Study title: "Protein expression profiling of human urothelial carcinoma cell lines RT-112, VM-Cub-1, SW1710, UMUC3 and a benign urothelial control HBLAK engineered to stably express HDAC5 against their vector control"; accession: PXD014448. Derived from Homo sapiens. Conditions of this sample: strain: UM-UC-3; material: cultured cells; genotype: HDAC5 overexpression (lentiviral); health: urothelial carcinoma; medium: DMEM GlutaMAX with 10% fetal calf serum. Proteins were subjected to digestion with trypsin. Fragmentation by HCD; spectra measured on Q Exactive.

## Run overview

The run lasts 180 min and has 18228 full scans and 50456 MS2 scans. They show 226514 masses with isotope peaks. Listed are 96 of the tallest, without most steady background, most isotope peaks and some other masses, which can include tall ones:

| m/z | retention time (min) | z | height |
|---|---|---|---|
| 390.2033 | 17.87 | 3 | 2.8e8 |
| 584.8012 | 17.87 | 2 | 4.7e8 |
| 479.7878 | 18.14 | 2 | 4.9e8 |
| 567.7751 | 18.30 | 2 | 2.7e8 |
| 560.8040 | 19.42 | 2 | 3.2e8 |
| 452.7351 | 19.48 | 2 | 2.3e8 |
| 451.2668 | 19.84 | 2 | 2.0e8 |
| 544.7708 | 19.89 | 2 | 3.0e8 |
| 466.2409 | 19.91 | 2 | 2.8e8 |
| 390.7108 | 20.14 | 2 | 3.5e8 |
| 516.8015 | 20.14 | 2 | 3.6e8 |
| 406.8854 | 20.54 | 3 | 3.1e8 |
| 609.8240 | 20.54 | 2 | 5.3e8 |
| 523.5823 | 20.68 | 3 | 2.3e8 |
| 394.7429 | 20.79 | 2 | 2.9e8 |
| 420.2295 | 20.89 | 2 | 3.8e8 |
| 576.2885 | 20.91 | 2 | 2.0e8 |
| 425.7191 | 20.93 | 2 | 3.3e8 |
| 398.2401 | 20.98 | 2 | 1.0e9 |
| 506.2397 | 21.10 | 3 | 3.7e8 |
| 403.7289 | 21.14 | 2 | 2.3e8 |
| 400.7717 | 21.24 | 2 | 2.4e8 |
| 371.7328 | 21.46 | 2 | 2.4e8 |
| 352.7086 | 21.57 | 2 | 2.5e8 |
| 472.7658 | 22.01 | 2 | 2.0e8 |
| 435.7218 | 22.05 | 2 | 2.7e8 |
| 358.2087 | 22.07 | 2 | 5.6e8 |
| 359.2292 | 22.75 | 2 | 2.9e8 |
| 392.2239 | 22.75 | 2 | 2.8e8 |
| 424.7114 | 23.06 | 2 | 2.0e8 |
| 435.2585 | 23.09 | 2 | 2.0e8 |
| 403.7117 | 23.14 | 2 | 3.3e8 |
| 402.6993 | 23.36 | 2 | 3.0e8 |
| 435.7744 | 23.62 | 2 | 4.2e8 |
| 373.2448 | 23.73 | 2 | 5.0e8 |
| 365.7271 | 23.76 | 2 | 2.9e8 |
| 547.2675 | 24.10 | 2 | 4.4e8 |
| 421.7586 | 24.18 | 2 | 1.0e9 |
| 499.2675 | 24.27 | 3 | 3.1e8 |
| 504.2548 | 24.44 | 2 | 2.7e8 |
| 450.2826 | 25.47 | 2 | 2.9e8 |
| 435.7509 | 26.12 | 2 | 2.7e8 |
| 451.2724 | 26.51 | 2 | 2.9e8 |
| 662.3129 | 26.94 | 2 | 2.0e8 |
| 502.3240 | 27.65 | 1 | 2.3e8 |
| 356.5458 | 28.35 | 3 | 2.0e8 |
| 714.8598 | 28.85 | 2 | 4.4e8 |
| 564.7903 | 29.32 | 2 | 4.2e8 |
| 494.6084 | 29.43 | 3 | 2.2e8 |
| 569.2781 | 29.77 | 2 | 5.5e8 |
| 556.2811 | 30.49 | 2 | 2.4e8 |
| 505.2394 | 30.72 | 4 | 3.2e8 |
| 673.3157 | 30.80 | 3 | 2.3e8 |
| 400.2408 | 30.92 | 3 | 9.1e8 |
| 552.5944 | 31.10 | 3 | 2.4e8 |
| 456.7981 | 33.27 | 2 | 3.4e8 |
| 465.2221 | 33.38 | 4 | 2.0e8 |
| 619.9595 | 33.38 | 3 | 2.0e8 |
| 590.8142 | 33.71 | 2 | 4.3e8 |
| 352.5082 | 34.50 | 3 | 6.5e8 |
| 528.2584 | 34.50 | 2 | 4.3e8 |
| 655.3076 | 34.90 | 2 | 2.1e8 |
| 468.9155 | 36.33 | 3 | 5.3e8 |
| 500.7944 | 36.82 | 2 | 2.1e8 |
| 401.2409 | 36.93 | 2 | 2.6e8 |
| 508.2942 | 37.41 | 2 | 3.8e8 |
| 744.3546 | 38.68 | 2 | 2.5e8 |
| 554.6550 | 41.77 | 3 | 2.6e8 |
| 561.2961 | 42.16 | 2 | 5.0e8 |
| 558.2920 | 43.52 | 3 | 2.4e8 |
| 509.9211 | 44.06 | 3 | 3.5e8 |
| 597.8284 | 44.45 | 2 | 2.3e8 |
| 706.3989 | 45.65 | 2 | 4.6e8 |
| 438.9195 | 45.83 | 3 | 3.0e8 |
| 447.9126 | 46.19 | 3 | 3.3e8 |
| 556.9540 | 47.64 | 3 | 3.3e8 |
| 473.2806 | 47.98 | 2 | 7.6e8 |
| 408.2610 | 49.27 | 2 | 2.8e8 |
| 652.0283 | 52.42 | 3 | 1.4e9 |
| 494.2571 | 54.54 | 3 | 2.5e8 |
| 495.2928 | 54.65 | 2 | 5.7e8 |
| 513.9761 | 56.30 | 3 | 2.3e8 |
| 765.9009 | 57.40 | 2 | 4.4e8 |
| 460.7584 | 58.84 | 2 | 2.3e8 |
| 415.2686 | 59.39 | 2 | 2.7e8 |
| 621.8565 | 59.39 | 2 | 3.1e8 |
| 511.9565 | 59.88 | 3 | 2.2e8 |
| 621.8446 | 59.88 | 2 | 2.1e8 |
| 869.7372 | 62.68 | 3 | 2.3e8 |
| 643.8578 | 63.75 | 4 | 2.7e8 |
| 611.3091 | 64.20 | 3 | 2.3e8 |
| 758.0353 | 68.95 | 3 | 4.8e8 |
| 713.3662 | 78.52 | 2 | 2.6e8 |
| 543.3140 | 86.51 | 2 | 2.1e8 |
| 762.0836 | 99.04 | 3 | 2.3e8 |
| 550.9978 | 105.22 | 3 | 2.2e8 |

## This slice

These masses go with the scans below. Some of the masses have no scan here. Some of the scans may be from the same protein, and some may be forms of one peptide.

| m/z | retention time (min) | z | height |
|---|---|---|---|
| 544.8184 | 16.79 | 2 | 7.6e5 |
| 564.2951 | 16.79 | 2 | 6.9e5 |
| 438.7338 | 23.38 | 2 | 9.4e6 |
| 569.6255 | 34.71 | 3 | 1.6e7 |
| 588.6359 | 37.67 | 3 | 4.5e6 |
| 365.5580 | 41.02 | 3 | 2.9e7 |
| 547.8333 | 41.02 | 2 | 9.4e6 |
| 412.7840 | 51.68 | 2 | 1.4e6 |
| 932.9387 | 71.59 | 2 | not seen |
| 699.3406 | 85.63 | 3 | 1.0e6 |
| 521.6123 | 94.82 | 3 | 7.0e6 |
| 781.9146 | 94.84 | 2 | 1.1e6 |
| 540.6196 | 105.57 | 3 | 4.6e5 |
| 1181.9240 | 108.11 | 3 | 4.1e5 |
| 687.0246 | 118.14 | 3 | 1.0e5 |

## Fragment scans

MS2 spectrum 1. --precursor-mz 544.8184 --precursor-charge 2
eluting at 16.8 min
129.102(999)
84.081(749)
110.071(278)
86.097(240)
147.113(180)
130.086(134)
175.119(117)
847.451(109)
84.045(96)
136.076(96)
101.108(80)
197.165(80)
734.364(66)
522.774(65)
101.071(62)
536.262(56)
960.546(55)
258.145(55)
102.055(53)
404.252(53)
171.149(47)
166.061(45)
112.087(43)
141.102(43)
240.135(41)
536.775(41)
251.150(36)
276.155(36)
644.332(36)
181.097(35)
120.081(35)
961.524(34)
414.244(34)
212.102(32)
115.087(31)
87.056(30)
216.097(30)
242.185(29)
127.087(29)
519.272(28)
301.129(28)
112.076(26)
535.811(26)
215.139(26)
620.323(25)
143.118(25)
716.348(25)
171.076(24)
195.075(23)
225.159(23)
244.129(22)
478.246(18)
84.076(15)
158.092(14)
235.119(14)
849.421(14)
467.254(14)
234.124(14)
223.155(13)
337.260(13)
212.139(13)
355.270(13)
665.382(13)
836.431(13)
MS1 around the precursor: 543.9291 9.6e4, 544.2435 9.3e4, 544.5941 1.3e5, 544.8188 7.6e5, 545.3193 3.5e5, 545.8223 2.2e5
Peptide call: KLINTDKEK (confidence 99%)
Marked peaks:
129.102(999) (y1-H2O)
84.081(749) (immonium K-NH3)
110.071(278) (none)
86.097(240) (immonium L/I)
147.113(180) (y1)
130.086(134) (y1-NH3)
175.119(117) (none)
847.451(109) (y7)
84.045(96) (immonium E-H2O)
136.076(96) (none)
101.108(80) (a1)
197.165(80) (none)
734.364(66) (y6)
522.774(65) (none)
101.071(62) (none)
536.262(56) (none)
960.546(55) (y8)
258.145(55) (y2-H2O)
102.055(53) (immonium E)
404.252(53) (y3)
171.149(47) (none)
166.061(45) (none)
112.087(43) (none)
141.102(43) (none)
240.135(41) (none)
536.775(41) (none)
251.150(36) (none)
276.155(36) (y2)
644.332(36) (none)
181.097(35) (none)
120.081(35) (none)
961.524(34) (none)
414.244(34) (none)
212.102(32) (none)
115.087(31) (none)
87.056(30) (immonium N)
216.097(30) (none)
242.185(29) (b2)
127.087(29) (none)
519.272(28) (y4)
301.129(28) (none)
112.076(26) (none)
535.811(26) (precursor-H2O++)
215.139(26) (none)
620.323(25) (y5)
143.118(25) (none)
716.348(25) (y6-H2O)
171.076(24) (none)
195.075(23) (none)
225.159(23) (b2-NH3)
244.129(22) (none)
478.246(18) (none)
84.076(15) (none)
158.092(14) (none)
235.119(14) (none)
849.421(14) (none)
467.254(14) (none)
234.124(14) (none)
223.155(13) (none)
337.260(13) (b3-H2O)
212.139(13) (none)
355.270(13) (b3)
665.382(13) (none)
836.431(13) (none)

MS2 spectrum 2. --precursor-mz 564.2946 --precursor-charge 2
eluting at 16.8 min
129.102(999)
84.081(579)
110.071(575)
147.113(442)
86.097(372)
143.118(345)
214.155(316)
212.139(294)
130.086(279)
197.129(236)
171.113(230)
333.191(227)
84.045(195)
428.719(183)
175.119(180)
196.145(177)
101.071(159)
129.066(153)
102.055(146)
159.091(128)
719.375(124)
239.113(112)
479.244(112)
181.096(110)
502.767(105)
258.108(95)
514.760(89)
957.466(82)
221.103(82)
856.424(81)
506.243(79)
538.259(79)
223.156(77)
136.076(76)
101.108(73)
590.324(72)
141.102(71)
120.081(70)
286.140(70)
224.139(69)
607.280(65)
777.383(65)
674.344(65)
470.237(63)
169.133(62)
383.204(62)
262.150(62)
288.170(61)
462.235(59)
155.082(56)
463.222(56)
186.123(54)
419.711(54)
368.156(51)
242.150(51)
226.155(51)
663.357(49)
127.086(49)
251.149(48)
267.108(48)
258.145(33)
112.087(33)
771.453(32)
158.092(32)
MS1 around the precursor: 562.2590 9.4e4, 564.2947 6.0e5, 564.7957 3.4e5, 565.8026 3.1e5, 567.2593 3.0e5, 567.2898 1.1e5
Peptide call: VATHEKEWK (confidence 99%)
Marked peaks:
129.102(999) (y1-H2O)
84.081(579) (immonium K-NH3)
110.071(575) (immonium H)
147.113(442) (y1)
86.097(372) (none)
143.118(345) (a2)
214.155(316) (none)
212.139(294) (none)
130.086(279) (y1-NH3)
197.129(236) (none)
171.113(230) (b2)
333.191(227) (y2)
84.045(195) (immonium E-H2O)
428.719(183) (y6++)
175.119(180) (none)
196.145(177) (none)
101.071(159) (none)
129.066(153) (none)
102.055(146) (immonium E)
159.091(128) (immonium W)
719.375(124) (y5)
239.113(112) (none)
479.244(112) (y7++)
181.096(110) (none)
502.767(105) (none)
258.108(95) (none)
514.760(89) (y8++)
957.466(82) (y7)
221.103(82) (none)
856.424(81) (y6)
506.243(79) (y8-NH3++)
538.259(79) (b5)
223.156(77) (none)
136.076(76) (none)
101.108(73) (immonium K)
590.324(72) (y4)
141.102(71) (none)
120.081(70) (none)
286.140(70) (none)
224.139(69) (none)
607.280(65) (none)
777.383(65) (b7-H2O)
674.344(65) (none)
470.237(63) (y7-H2O++)
169.133(62) (none)
383.204(62) (none)
262.150(62) (none)
288.170(61) (none)
462.235(59) (y3)
155.082(56) (none)
463.222(56) (none)
186.123(54) (none)
419.711(54) (y6-H2O++)
368.156(51) (internal THE)
242.150(51) (none)
226.155(51) (none)
663.357(49) (none)
127.086(49) (none)
251.149(48) (none)
267.108(48) (none)
258.145(33) (none)
112.087(33) (none)
771.453(32) (none)
158.092(32) (none)

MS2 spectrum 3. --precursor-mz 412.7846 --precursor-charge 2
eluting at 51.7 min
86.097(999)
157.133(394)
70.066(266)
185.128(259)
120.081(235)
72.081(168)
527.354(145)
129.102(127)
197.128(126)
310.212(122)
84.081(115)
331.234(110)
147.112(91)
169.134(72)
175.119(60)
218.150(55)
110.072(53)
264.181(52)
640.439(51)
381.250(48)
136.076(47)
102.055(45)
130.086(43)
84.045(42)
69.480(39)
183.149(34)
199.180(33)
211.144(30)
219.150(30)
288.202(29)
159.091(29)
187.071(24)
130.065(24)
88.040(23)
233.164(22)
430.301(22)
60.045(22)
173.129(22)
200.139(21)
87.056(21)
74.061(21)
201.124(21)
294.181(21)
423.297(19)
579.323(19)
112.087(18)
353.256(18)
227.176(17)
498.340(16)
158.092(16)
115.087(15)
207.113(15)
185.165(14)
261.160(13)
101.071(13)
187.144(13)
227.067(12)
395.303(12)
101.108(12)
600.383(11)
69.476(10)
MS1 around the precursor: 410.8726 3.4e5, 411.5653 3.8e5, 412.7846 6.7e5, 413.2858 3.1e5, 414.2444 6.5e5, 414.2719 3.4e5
Peptide call: ALLPVLAK (confidence 99%)
Marked peaks:
86.097(999) (immonium L/I)
157.133(394) (a2)
70.066(266) (immonium P)
185.128(259) (b2)
120.081(235) (none)
72.081(168) (immonium V)
527.354(145) (y5)
129.102(127) (y1-H2O)
197.128(126) (internal PV)
310.212(122) (internal LPV)
84.081(115) (immonium K-NH3)
331.234(110) (y3)
147.112(91) (y1)
169.134(72) (internal PV-CO)
175.119(60) (none)
218.150(55) (y2)
110.072(53) (none)
264.181(52) (y5++)
640.439(51) (y6)
381.250(48) (internal PVLA)
136.076(47) (none)
102.055(45) (none)
130.086(43) (y1-NH3)
84.045(42) (none)
69.480(39) (none)
183.149(34) (internal LP-CO)
199.180(33) (internal LL-CO)
211.144(30) (internal LP)
219.150(30) (none)
288.202(29) (none)
159.091(29) (none)
187.071(24) (none)
130.065(24) (none)
88.040(23) (none)
233.164(22) (none)
430.301(22) (y4)
60.045(22) (none)
173.129(22) (none)
200.139(21) (y2-H2O)
87.056(21) (none)
74.061(21) (none)
201.124(21) (y2-NH3)
294.181(21) (none)
423.297(19) (internal LLPV)
579.323(19) (none)
112.087(18) (none)
353.256(18) (none)
227.176(17) (internal LL)
498.340(16) (none)
158.092(16) (none)
115.087(15) (none)
207.113(15) (none)
185.165(14) (none)
261.160(13) (none)
101.071(13) (none)
187.144(13) (none)
227.067(12) (none)
395.303(12) (none)
101.108(12) (immonium K)
600.383(11) (none)
69.476(10) (none)

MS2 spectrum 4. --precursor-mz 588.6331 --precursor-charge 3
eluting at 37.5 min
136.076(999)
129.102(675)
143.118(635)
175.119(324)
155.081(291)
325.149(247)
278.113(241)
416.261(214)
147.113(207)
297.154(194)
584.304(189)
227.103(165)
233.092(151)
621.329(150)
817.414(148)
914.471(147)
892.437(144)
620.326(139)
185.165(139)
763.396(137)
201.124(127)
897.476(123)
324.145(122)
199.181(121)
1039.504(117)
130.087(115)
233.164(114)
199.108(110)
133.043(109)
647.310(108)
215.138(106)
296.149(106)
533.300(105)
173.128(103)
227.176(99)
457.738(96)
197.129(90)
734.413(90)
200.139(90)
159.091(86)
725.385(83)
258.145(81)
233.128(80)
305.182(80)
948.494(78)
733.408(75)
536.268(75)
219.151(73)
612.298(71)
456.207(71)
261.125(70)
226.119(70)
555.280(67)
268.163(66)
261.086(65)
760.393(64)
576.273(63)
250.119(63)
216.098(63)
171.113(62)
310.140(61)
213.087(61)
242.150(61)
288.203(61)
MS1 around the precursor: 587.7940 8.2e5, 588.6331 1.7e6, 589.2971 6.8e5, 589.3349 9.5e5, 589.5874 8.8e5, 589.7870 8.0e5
Peptide call: (+57.02)-LPETNLFETEETRK (confidence 70%)
Marked peaks:
136.076(999) (none)
129.102(675) (y1-H2O)
143.118(635) (a1)
175.119(324) (none)
155.081(291) (none)
325.149(247) (none)
278.113(241) (none)
416.261(214) (none)
147.113(207) (y1)
297.154(194) (none)
584.304(189) (a5)
227.103(165) (none)
233.092(151) (none)
621.329(150) (none)
817.414(148) (none)
914.471(147) (none)
892.437(144) (y7)
620.326(139) (none)
185.165(139) (none)
763.396(137) (y6)
201.124(127) (none)
897.476(123) (none)
324.145(122) (none)
199.181(121) (none)
1039.504(117) (y8)
130.087(115) (y1-NH3)
233.164(114) (none)
199.108(110) (none)
133.043(109) (none)
647.310(108) (none)
215.138(106) (none)
296.149(106) (none)
533.300(105) (y4)
173.128(103) (none)
227.176(99) (none)
457.738(96) (none)
197.129(90) (none)
734.413(90) (none)
200.139(90) (none)
159.091(86) (none)
725.385(83) (b6)
258.145(81) (none)
233.128(80) (none)
305.182(80) (none)
948.494(78) (none)
733.408(75) (none)
536.268(75) (none)
219.151(73) (none)
612.298(71) (b5)
456.207(71) (none)
261.125(70) (none)
226.119(70) (none)
555.280(67) (none)
268.163(66) (b2)
261.086(65) (none)
760.393(64) (none)
576.273(63) (none)
250.119(63) (none)
216.098(63) (none)
171.113(62) (b1)
310.140(61) (none)
213.087(61) (none)
242.150(61) (none)
288.203(61) (none)

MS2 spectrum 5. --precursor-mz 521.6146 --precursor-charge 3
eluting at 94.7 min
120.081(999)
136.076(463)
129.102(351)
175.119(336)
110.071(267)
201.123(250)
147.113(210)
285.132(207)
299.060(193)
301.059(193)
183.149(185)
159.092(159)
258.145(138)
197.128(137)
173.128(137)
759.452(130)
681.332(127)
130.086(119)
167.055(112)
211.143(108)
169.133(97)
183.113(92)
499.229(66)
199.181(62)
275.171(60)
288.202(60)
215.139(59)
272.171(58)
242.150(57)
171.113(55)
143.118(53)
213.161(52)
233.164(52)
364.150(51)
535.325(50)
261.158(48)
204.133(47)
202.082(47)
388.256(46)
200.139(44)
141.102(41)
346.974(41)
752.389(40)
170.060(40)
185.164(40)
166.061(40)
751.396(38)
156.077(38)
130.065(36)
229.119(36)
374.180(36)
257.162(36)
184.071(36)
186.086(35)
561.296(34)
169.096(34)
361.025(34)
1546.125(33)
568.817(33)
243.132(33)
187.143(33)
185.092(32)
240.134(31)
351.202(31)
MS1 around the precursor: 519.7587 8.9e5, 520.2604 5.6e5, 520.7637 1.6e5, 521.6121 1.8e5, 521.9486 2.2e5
Peptide call: FHVDISLTDFIQK (confidence 99%)
Marked peaks:
120.081(999) (immonium F)
136.076(463) (none)
129.102(351) (y1-H2O)
175.119(336) (none)
110.071(267) (immonium H)
201.123(250) (none)
147.113(210) (y1)
285.132(207) (b2)
299.060(193) (none)
301.059(193) (none)
183.149(185) (none)
159.092(159) (none)
258.145(138) (y2-NH3)
197.128(137) (none)
173.128(137) (none)
759.452(130) (none)
681.332(127) (b6-H2O)
130.086(119) (y1-NH3)
167.055(112) (none)
211.143(108) (none)
169.133(97) (none)
183.113(92) (none)
499.229(66) (b4)
199.181(62) (none)
275.171(60) (y2)
288.202(60) (none)
215.139(59) (none)
272.171(58) (none)
242.150(57) (none)
171.113(55) (none)
143.118(53) (none)
213.161(52) (none)
233.164(52) (none)
364.150(51) (internal TDF)
535.325(50) (y4)
261.158(48) (none)
204.133(47) (none)
202.082(47) (none)
388.256(46) (y3)
200.139(44) (none)
141.102(41) (none)
346.974(41) (none)
752.389(40) (none)
170.060(40) (none)
185.164(40) (none)
166.061(40) (none)
751.396(38) (y6)
156.077(38) (none)
130.065(36) (none)
229.119(36) (none)
374.180(36) (none)
257.162(36) (y2-H2O)
184.071(36) (none)
186.086(35) (none)
561.296(34) (none)
169.096(34) (none)
361.025(34) (none)
1546.125(33) (none)
568.817(33) (none)
243.132(33) (none)
187.143(33) (none)
185.092(32) (none)
240.134(31) (none)
351.202(31) (none)

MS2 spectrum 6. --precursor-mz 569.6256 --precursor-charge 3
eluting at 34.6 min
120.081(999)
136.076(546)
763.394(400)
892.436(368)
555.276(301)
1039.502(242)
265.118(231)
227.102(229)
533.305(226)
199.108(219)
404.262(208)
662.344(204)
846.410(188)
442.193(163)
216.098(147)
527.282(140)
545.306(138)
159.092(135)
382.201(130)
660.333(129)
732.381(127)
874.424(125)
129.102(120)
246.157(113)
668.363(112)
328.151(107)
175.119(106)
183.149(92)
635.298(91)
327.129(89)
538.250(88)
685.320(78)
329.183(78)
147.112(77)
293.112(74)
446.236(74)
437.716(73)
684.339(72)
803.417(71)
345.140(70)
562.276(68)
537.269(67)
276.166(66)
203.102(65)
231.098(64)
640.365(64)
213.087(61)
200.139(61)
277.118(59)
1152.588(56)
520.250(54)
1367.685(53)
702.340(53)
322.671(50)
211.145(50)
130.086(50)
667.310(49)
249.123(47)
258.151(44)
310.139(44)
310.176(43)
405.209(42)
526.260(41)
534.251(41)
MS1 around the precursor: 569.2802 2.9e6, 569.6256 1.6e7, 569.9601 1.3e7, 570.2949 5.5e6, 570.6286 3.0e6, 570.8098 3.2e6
Peptide call: LPETNLFETEETRK (confidence 99%)
Marked peaks:
120.081(999) (immonium F)
136.076(546) (none)
763.394(400) (y6)
892.436(368) (y7)
555.276(301) (b5)
1039.502(242) (y8)
265.118(231) (none)
227.102(229) (internal PE)
533.305(226) (y4)
199.108(219) (internal PE-CO)
404.262(208) (y3)
662.344(204) (y5)
846.410(188) (none)
442.193(163) (internal PETN)
216.098(147) (internal TN)
527.282(140) (a5)
545.306(138) (none)
159.092(135) (none)
382.201(130) (y6++)
660.333(129) (none)
732.381(127) (none)
874.424(125) (y7-H2O)
129.102(120) (y1-H2O)
246.157(113) (none)
668.363(112) (b6)
328.151(107) (internal PET)
175.119(106) (none)
183.149(92) (a2)
635.298(91) (none)
327.129(89) (internal ETN-H2O)
538.250(88) (b5-NH3)
685.320(78) (none)
329.183(78) (internal TNL)
147.112(77) (y1)
293.112(74) (none)
446.236(74) (none)
437.716(73) (y7-H2O++)
684.339(72) (y11++)
803.417(71) (none)
345.140(70) (internal ETN)
562.276(68) (none)
537.269(67) (b5-H2O)
276.166(66) (none)
203.102(65) (internal ET-CO)
231.098(64) (internal ET)
640.365(64) (a6)
213.087(61) (internal ET-H2O)
200.139(61) (none)
277.118(59) (internal FE)
1152.588(56) (y9)
520.250(54) (y8++)
1367.685(53) (y11)
702.340(53) (internal PETNLF)
322.671(50) (y5-H2O++)
211.145(50) (b2)
130.086(50) (y1-NH3)
667.310(49) (none)
249.123(47) (internal FE-CO)
258.151(44) (y4-H2O++)
310.139(44) (internal PET-H2O)
310.176(43) (none)
405.209(42) (none)
526.260(41) (none)
534.251(41) (none)
Apparently also in the isolation window: YEWDVAEAR [z=2] - 175.119 y1, 246.157 y2, 293.112 b2, 446.236 y4, 545.306 y5, 660.333 y6, 846.410 y7

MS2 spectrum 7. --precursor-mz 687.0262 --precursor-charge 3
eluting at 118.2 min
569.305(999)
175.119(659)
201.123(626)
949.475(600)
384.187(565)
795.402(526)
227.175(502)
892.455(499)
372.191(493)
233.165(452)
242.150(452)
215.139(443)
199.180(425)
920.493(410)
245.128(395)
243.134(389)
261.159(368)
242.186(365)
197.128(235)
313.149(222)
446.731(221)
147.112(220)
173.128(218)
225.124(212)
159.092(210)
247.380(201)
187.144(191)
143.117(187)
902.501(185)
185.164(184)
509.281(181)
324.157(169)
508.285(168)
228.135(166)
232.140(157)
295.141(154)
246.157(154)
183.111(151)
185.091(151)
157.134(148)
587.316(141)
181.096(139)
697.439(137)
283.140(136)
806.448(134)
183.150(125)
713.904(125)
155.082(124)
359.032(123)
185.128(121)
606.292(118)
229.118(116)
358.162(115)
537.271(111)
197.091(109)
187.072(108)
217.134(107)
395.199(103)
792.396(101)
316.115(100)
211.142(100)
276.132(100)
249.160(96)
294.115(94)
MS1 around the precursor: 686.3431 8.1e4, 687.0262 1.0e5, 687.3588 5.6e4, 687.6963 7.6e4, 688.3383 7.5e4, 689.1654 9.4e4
Peptide call: (-17.03)-QLFLEPSQALGPPEPPEAR (confidence 90%)
Marked peaks:
569.305(999) (y5)
175.119(659) (y1)
201.123(626) (none)
949.475(600) (y9)
384.187(565) (internal PSQA)
795.402(526) (y7)
227.175(502) (none)
892.455(499) (y8)
372.191(493) (b3)
233.165(452) (none)
242.150(452) (internal ALG)
215.139(443) (none)
199.180(425) (none)
920.493(410) (none)
245.128(395) (none)
243.134(389) (none)
261.159(368) (none)
242.186(365) (none)
197.128(235) (a2)
313.149(222) (internal PSQ)
446.731(221) (y8++)
147.112(220) (none)
173.128(218) (none)
225.124(212) (b2)
159.092(210) (none)
247.380(201) (none)
187.144(191) (none)
143.117(187) (none)
902.501(185) (none)
185.164(184) (none)
509.281(181) (none)
324.157(169) (internal PPE)
508.285(168) (none)
228.135(166) (none)
232.140(157) (none)
295.141(154) (internal PSQ-H2O)
246.157(154) (y2)
183.111(151) (none)
185.091(151) (none)
157.134(148) (none)
587.316(141) (none)
181.096(139) (none)
697.439(137) (none)
283.140(136) (none)
806.448(134) (none)
183.150(125) (none)
713.904(125) (none)
155.082(124) (none)
359.032(123) (none)
185.128(121) (none)
606.292(118) (none)
229.118(116) (none)
358.162(115) (none)
537.271(111) (none)
197.091(109) (none)
187.072(108) (none)
217.134(107) (none)
395.199(103) (none)
792.396(101) (none)
316.115(100) (none)
211.142(100) (none)
276.132(100) (none)
249.160(96) (none)
294.115(94) (none)

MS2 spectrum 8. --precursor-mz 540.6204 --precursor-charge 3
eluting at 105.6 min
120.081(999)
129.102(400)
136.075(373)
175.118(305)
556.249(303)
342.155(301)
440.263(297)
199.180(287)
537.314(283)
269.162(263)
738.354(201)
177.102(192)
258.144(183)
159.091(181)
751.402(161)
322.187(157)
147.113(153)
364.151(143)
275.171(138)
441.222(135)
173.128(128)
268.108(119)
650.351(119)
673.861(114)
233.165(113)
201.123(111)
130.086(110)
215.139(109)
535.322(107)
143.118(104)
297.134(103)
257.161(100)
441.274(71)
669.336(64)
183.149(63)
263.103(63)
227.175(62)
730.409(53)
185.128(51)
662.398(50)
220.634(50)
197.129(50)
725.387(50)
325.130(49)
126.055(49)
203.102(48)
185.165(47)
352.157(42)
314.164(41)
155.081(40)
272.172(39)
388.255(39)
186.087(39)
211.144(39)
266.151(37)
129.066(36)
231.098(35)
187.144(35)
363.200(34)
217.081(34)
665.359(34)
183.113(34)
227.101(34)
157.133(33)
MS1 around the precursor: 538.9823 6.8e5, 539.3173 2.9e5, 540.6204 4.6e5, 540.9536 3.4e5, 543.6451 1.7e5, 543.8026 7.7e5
Compared with scan 5, the neutral mass is about 57.02 Da heavier. Shared peaks include that scan's y1, y2, y3, y4 and y6. Moved by the same mass: scan 5's b2 to 342.155, b4 to 556.249.
Peptide call: (+57.02)-FHVDISLTDFIQK (confidence 60%); or FH(+57.02)VDISLTDFIQK (confidence 10%)
The fragments leave the site open.
Marked peaks (best match):
120.081(999) (immonium F)
129.102(400) (y1-H2O)
136.075(373) (none)
175.118(305) (none)
556.249(303) (b4)
342.155(301) (b2)
440.263(297) (none)
199.180(287) (none)
537.314(283) (none)
269.162(263) (none)
738.354(201) (b6-H2O)
177.102(192) (a1)
258.144(183) (y2-NH3)
159.091(181) (none)
751.402(161) (y6)
322.187(157) (none)
147.113(153) (y1)
364.151(143) (internal TDF)
275.171(138) (y2)
441.222(135) (b3)
173.128(128) (none)
268.108(119) (none)
650.351(119) (y5)
673.861(114) (none)
233.165(113) (none)
201.123(111) (none)
130.086(110) (y1-NH3)
215.139(109) (none)
535.322(107) (y4)
143.118(104) (none)
297.134(103) (none)
257.161(100) (y2-H2O)
441.274(71) (none)
669.336(64) (b5)
183.149(63) (none)
263.103(63) (none)
227.175(62) (none)
730.409(53) (none)
185.128(51) (none)
662.398(50) (none)
220.634(50) (none)
197.129(50) (none)
725.387(50) (none)
325.130(49) (none)
126.055(49) (none)
203.102(48) (none)
185.165(47) (none)
352.157(42) (none)
314.164(41) (a2)
155.081(40) (none)
272.172(39) (none)
388.255(39) (y3)
186.087(39) (none)
211.144(39) (none)
266.151(37) (none)
129.066(36) (none)
231.098(35) (none)
187.144(35) (none)
363.200(34) (none)
217.081(34) (none)
665.359(34) (none)
183.113(34) (none)
227.101(34) (none)
157.133(33) (none)

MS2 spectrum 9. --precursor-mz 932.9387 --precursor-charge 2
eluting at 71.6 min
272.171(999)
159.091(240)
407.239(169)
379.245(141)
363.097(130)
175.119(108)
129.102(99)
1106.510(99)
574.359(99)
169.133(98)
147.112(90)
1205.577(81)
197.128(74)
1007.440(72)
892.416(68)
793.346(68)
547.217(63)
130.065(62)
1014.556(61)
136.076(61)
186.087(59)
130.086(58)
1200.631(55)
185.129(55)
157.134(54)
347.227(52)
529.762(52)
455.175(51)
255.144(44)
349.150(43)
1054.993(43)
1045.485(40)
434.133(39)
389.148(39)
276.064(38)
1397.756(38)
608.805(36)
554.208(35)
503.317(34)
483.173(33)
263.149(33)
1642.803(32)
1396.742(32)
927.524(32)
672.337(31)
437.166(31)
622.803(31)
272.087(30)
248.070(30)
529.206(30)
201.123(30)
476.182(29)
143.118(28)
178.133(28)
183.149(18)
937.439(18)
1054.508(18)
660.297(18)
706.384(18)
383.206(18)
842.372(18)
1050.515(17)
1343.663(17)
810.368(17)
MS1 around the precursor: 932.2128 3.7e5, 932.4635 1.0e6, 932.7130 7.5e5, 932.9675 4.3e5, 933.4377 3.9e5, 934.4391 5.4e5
Peptide call: LASC(+57.02)DIVVDVGGEYDPR (confidence 99%)
Marked peaks:
272.171(999) (y2)
159.091(240) (none)
407.239(169) (none)
379.245(141) (none)
363.097(130) (internal SC(+57.02)D)
175.119(108) (y1)
129.102(99) (none)
1106.510(99) (y10)
574.359(99) (none)
169.133(98) (none)
147.112(90) (none)
1205.577(81) (y11)
197.128(74) (none)
1007.440(72) (y9)
892.416(68) (y8)
793.346(68) (y7)
547.217(63) (b5)
130.065(62) (none)
1014.556(61) (none)
136.076(61) (immonium Y)
186.087(59) (none)
130.086(58) (none)
1200.631(55) (none)
185.129(55) (b2)
157.134(54) (a2)
347.227(52) (none)
529.762(52) (none)
455.175(51) (none)
255.144(44) (y2-NH3)
349.150(43) (none)
1054.993(43) (none)
1045.485(40) (none)
434.133(39) (internal ASC(+57.02)D)
389.148(39) (internal C(+57.02)DI)
276.064(38) (internal C(+57.02)D)
1397.756(38) (none)
608.805(36) (none)
554.208(35) (none)
503.317(34) (none)
483.173(33) (none)
263.149(33) (none)
1642.803(32) (none)
1396.742(32) (none)
927.524(32) (none)
672.337(31) (none)
437.166(31) (none)
622.803(31) (none)
272.087(30) (none)
248.070(30) (internal SC(+57.02))
529.206(30) (b5-H2O)
201.123(30) (none)
476.182(29) (internal SC(+57.02)DI)
143.118(28) (none)
178.133(28) (none)
183.149(18) (none)
937.439(18) (none)
1054.508(18) (none)
660.297(18) (b6)
706.384(18) (none)
383.206(18) (none)
842.372(18) (none)
1050.515(17) (none)
1343.663(17) (none)
810.368(17) (none)

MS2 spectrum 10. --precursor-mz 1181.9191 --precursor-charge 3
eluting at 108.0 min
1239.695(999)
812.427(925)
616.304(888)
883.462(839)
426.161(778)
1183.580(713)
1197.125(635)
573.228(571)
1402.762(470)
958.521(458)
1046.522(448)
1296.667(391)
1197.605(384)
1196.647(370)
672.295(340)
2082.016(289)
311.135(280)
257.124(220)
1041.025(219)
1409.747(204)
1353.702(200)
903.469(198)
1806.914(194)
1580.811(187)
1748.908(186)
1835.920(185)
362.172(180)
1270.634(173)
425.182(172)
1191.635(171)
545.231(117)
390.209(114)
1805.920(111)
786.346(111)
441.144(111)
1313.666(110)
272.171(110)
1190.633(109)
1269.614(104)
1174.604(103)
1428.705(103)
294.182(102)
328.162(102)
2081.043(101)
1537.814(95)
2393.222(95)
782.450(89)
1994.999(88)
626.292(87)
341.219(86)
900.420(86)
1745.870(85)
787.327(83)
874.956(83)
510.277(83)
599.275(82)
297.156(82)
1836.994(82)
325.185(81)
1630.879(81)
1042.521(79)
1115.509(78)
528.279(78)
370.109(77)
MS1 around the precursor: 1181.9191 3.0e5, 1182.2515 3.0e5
Peptide call: not identified

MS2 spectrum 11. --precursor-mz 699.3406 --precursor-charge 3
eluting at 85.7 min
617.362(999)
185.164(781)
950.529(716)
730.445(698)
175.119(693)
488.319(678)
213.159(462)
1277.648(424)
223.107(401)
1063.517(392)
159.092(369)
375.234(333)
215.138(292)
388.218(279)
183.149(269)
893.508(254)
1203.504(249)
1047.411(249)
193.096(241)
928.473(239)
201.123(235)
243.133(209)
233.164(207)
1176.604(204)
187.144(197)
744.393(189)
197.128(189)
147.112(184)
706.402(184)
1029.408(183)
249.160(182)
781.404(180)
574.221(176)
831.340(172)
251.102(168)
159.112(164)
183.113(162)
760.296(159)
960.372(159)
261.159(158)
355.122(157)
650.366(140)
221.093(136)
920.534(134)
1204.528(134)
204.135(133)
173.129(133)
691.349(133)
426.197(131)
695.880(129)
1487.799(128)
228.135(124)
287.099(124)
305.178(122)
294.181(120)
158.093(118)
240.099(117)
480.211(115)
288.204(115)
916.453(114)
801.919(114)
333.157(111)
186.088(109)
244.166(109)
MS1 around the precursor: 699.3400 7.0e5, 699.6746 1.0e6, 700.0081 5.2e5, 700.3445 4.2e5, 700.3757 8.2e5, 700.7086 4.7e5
Peptide call: YSGEHWAESVGYLEISLR (confidence 99%)
Marked peaks:
617.362(999) (y5)
185.164(781) (none)
950.529(716) (y8)
730.445(698) (y6)
175.119(693) (y1)
488.319(678) (y4)
213.159(462) (none)
1277.648(424) (none)
223.107(401) (a2)
1063.517(392) (none)
159.092(369) (immonium W)
375.234(333) (y3)
215.138(292) (internal LE-CO)
388.218(279) (none)
183.149(269) (none)
893.508(254) (y7)
1203.504(249) (b11)
1047.411(249) (b9)
193.096(241) (internal GY-CO)
928.473(239) (none)
201.123(235) (internal IS)
243.133(209) (internal LE)
233.164(207) (none)
1176.604(204) (none)
187.144(197) (none)
744.393(189) (none)
197.128(189) (none)
147.112(184) (none)
706.402(184) (none)
1029.408(183) (b9-H2O)
249.160(182) (none)
781.404(180) (none)
574.221(176) (b5)
831.340(172) (b7)
251.102(168) (b2)
159.112(164) (none)
183.113(162) (internal IS-H2O)
760.296(159) (none)
960.372(159) (none)
261.159(158) (none)
355.122(157) (none)
650.366(140) (none)
221.093(136) (internal GY)
920.534(134) (none)
1204.528(134) (none)
204.135(133) (none)
173.129(133) (internal IS-CO)
691.349(133) (none)
426.197(131) (none)
695.880(129) (none)
1487.799(128) (none)
228.135(124) (none)
287.099(124) (none)
305.178(122) (none)
294.181(120) (none)
158.093(118) (y1-NH3)
240.099(117) (none)
480.211(115) (none)
288.204(115) (y2)
916.453(114) (none)
801.919(114) (none)
333.157(111) (none)
186.088(109) (none)
244.166(109) (none)

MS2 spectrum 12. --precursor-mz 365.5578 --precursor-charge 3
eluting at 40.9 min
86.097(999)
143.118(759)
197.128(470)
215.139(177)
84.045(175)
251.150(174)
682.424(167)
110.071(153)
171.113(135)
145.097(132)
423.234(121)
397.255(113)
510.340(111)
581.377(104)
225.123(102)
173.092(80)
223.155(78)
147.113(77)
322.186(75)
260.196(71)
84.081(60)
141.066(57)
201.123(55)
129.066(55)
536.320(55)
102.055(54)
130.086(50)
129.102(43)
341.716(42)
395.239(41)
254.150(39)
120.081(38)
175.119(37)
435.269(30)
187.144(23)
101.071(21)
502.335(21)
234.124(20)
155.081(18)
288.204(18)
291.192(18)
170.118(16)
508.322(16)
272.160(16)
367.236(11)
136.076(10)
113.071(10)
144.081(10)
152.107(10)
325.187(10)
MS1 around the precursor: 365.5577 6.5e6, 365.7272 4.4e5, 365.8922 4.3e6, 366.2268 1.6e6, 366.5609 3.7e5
Peptide call: ELGITALHIK (confidence 99%)
Marked peaks:
86.097(999) (immonium L/I)
143.118(759) (internal LG-CO)
197.128(470) (none)
215.139(177) (a2)
84.045(175) (immonium E-H2O)
251.150(174) (internal LH)
682.424(167) (y6)
110.071(153) (immonium H)
171.113(135) (internal LG)
145.097(132) (internal TA-CO)
423.234(121) (internal TALH)
397.255(113) (y3)
510.340(111) (y4)
581.377(104) (y5)
225.123(102) (b2-H2O)
173.092(80) (internal TA)
223.155(78) (internal LH-CO)
147.113(77) (y1)
322.186(75) (internal ALH)
260.196(71) (y2)
84.081(60) (immonium K-NH3)
141.066(57) (none)
201.123(55) (none)
129.066(55) (none)
536.320(55) (none)
102.055(54) (a1)
130.086(50) (y1-NH3)
129.102(43) (y1-H2O)
341.716(42) (y6++)
395.239(41) (none)
254.150(39) (none)
120.081(38) (none)
175.119(37) (none)
435.269(30) (internal ALHI)
187.144(23) (none)
101.071(21) (none)
502.335(21) (none)
234.124(20) (none)
155.081(18) (internal TA-H2O)
288.204(18) (none)
291.192(18) (y5++)
170.118(16) (none)
508.322(16) (none)
272.160(16) (a3)
367.236(11) (none)
136.076(10) (none)
113.071(10) (none)
144.081(10) (none)
152.107(10) (none)
325.187(10) (none)

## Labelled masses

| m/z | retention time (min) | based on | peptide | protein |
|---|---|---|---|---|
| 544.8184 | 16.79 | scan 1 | KLINTDKEK | SEC24C |
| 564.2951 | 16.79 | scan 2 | VATHEKEWK | HCFC1 |
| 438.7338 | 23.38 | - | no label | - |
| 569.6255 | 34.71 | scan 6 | LPETNLFETEETRK | KARS1 |
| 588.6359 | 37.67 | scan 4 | (+57.02)-LPETNLFETEETRK (uncertain) | KARS1, if the peptide is right |
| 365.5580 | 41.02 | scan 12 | ELGITALHIK | RPS14 |
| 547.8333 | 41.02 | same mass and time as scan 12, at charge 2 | ELGITALHIK | RPS14 |
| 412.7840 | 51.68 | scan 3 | ALLPVLAK | PTCD1 |
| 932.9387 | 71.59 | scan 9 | LASC(+57.02)DIVVDVGGEYDPR | MYG1 |
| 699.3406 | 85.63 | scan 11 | YSGEHWAESVGYLEISLR | CRTAP |
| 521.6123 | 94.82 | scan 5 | FHVDISLTDFIQK | KARS1 |
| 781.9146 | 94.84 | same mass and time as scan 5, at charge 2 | FHVDISLTDFIQK | KARS1 |
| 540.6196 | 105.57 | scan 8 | (+57.02)-FHVDISLTDFIQK (uncertain) | KARS1, if the peptide is right |
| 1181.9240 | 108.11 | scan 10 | no label | - |
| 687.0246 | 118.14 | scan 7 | (-17.03)-QLFLEPSQALGPPEPPEAR | PTCD1 |

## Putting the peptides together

- Scans 3 and 7: 2 peptides of Pentatricopeptide repeat-containing protein 1, mitochondrial (PTCD1, O75127). These scans cover residues 387-405 and 541-548 of its 700 residues.
- Scans 5 and 6: 2 peptides of Lysine--tRNA ligase (KARS1, Q15046). These scans cover residues 99-111 and 408-421 of its 597 residues. Scans 4 and 8 may belong here too.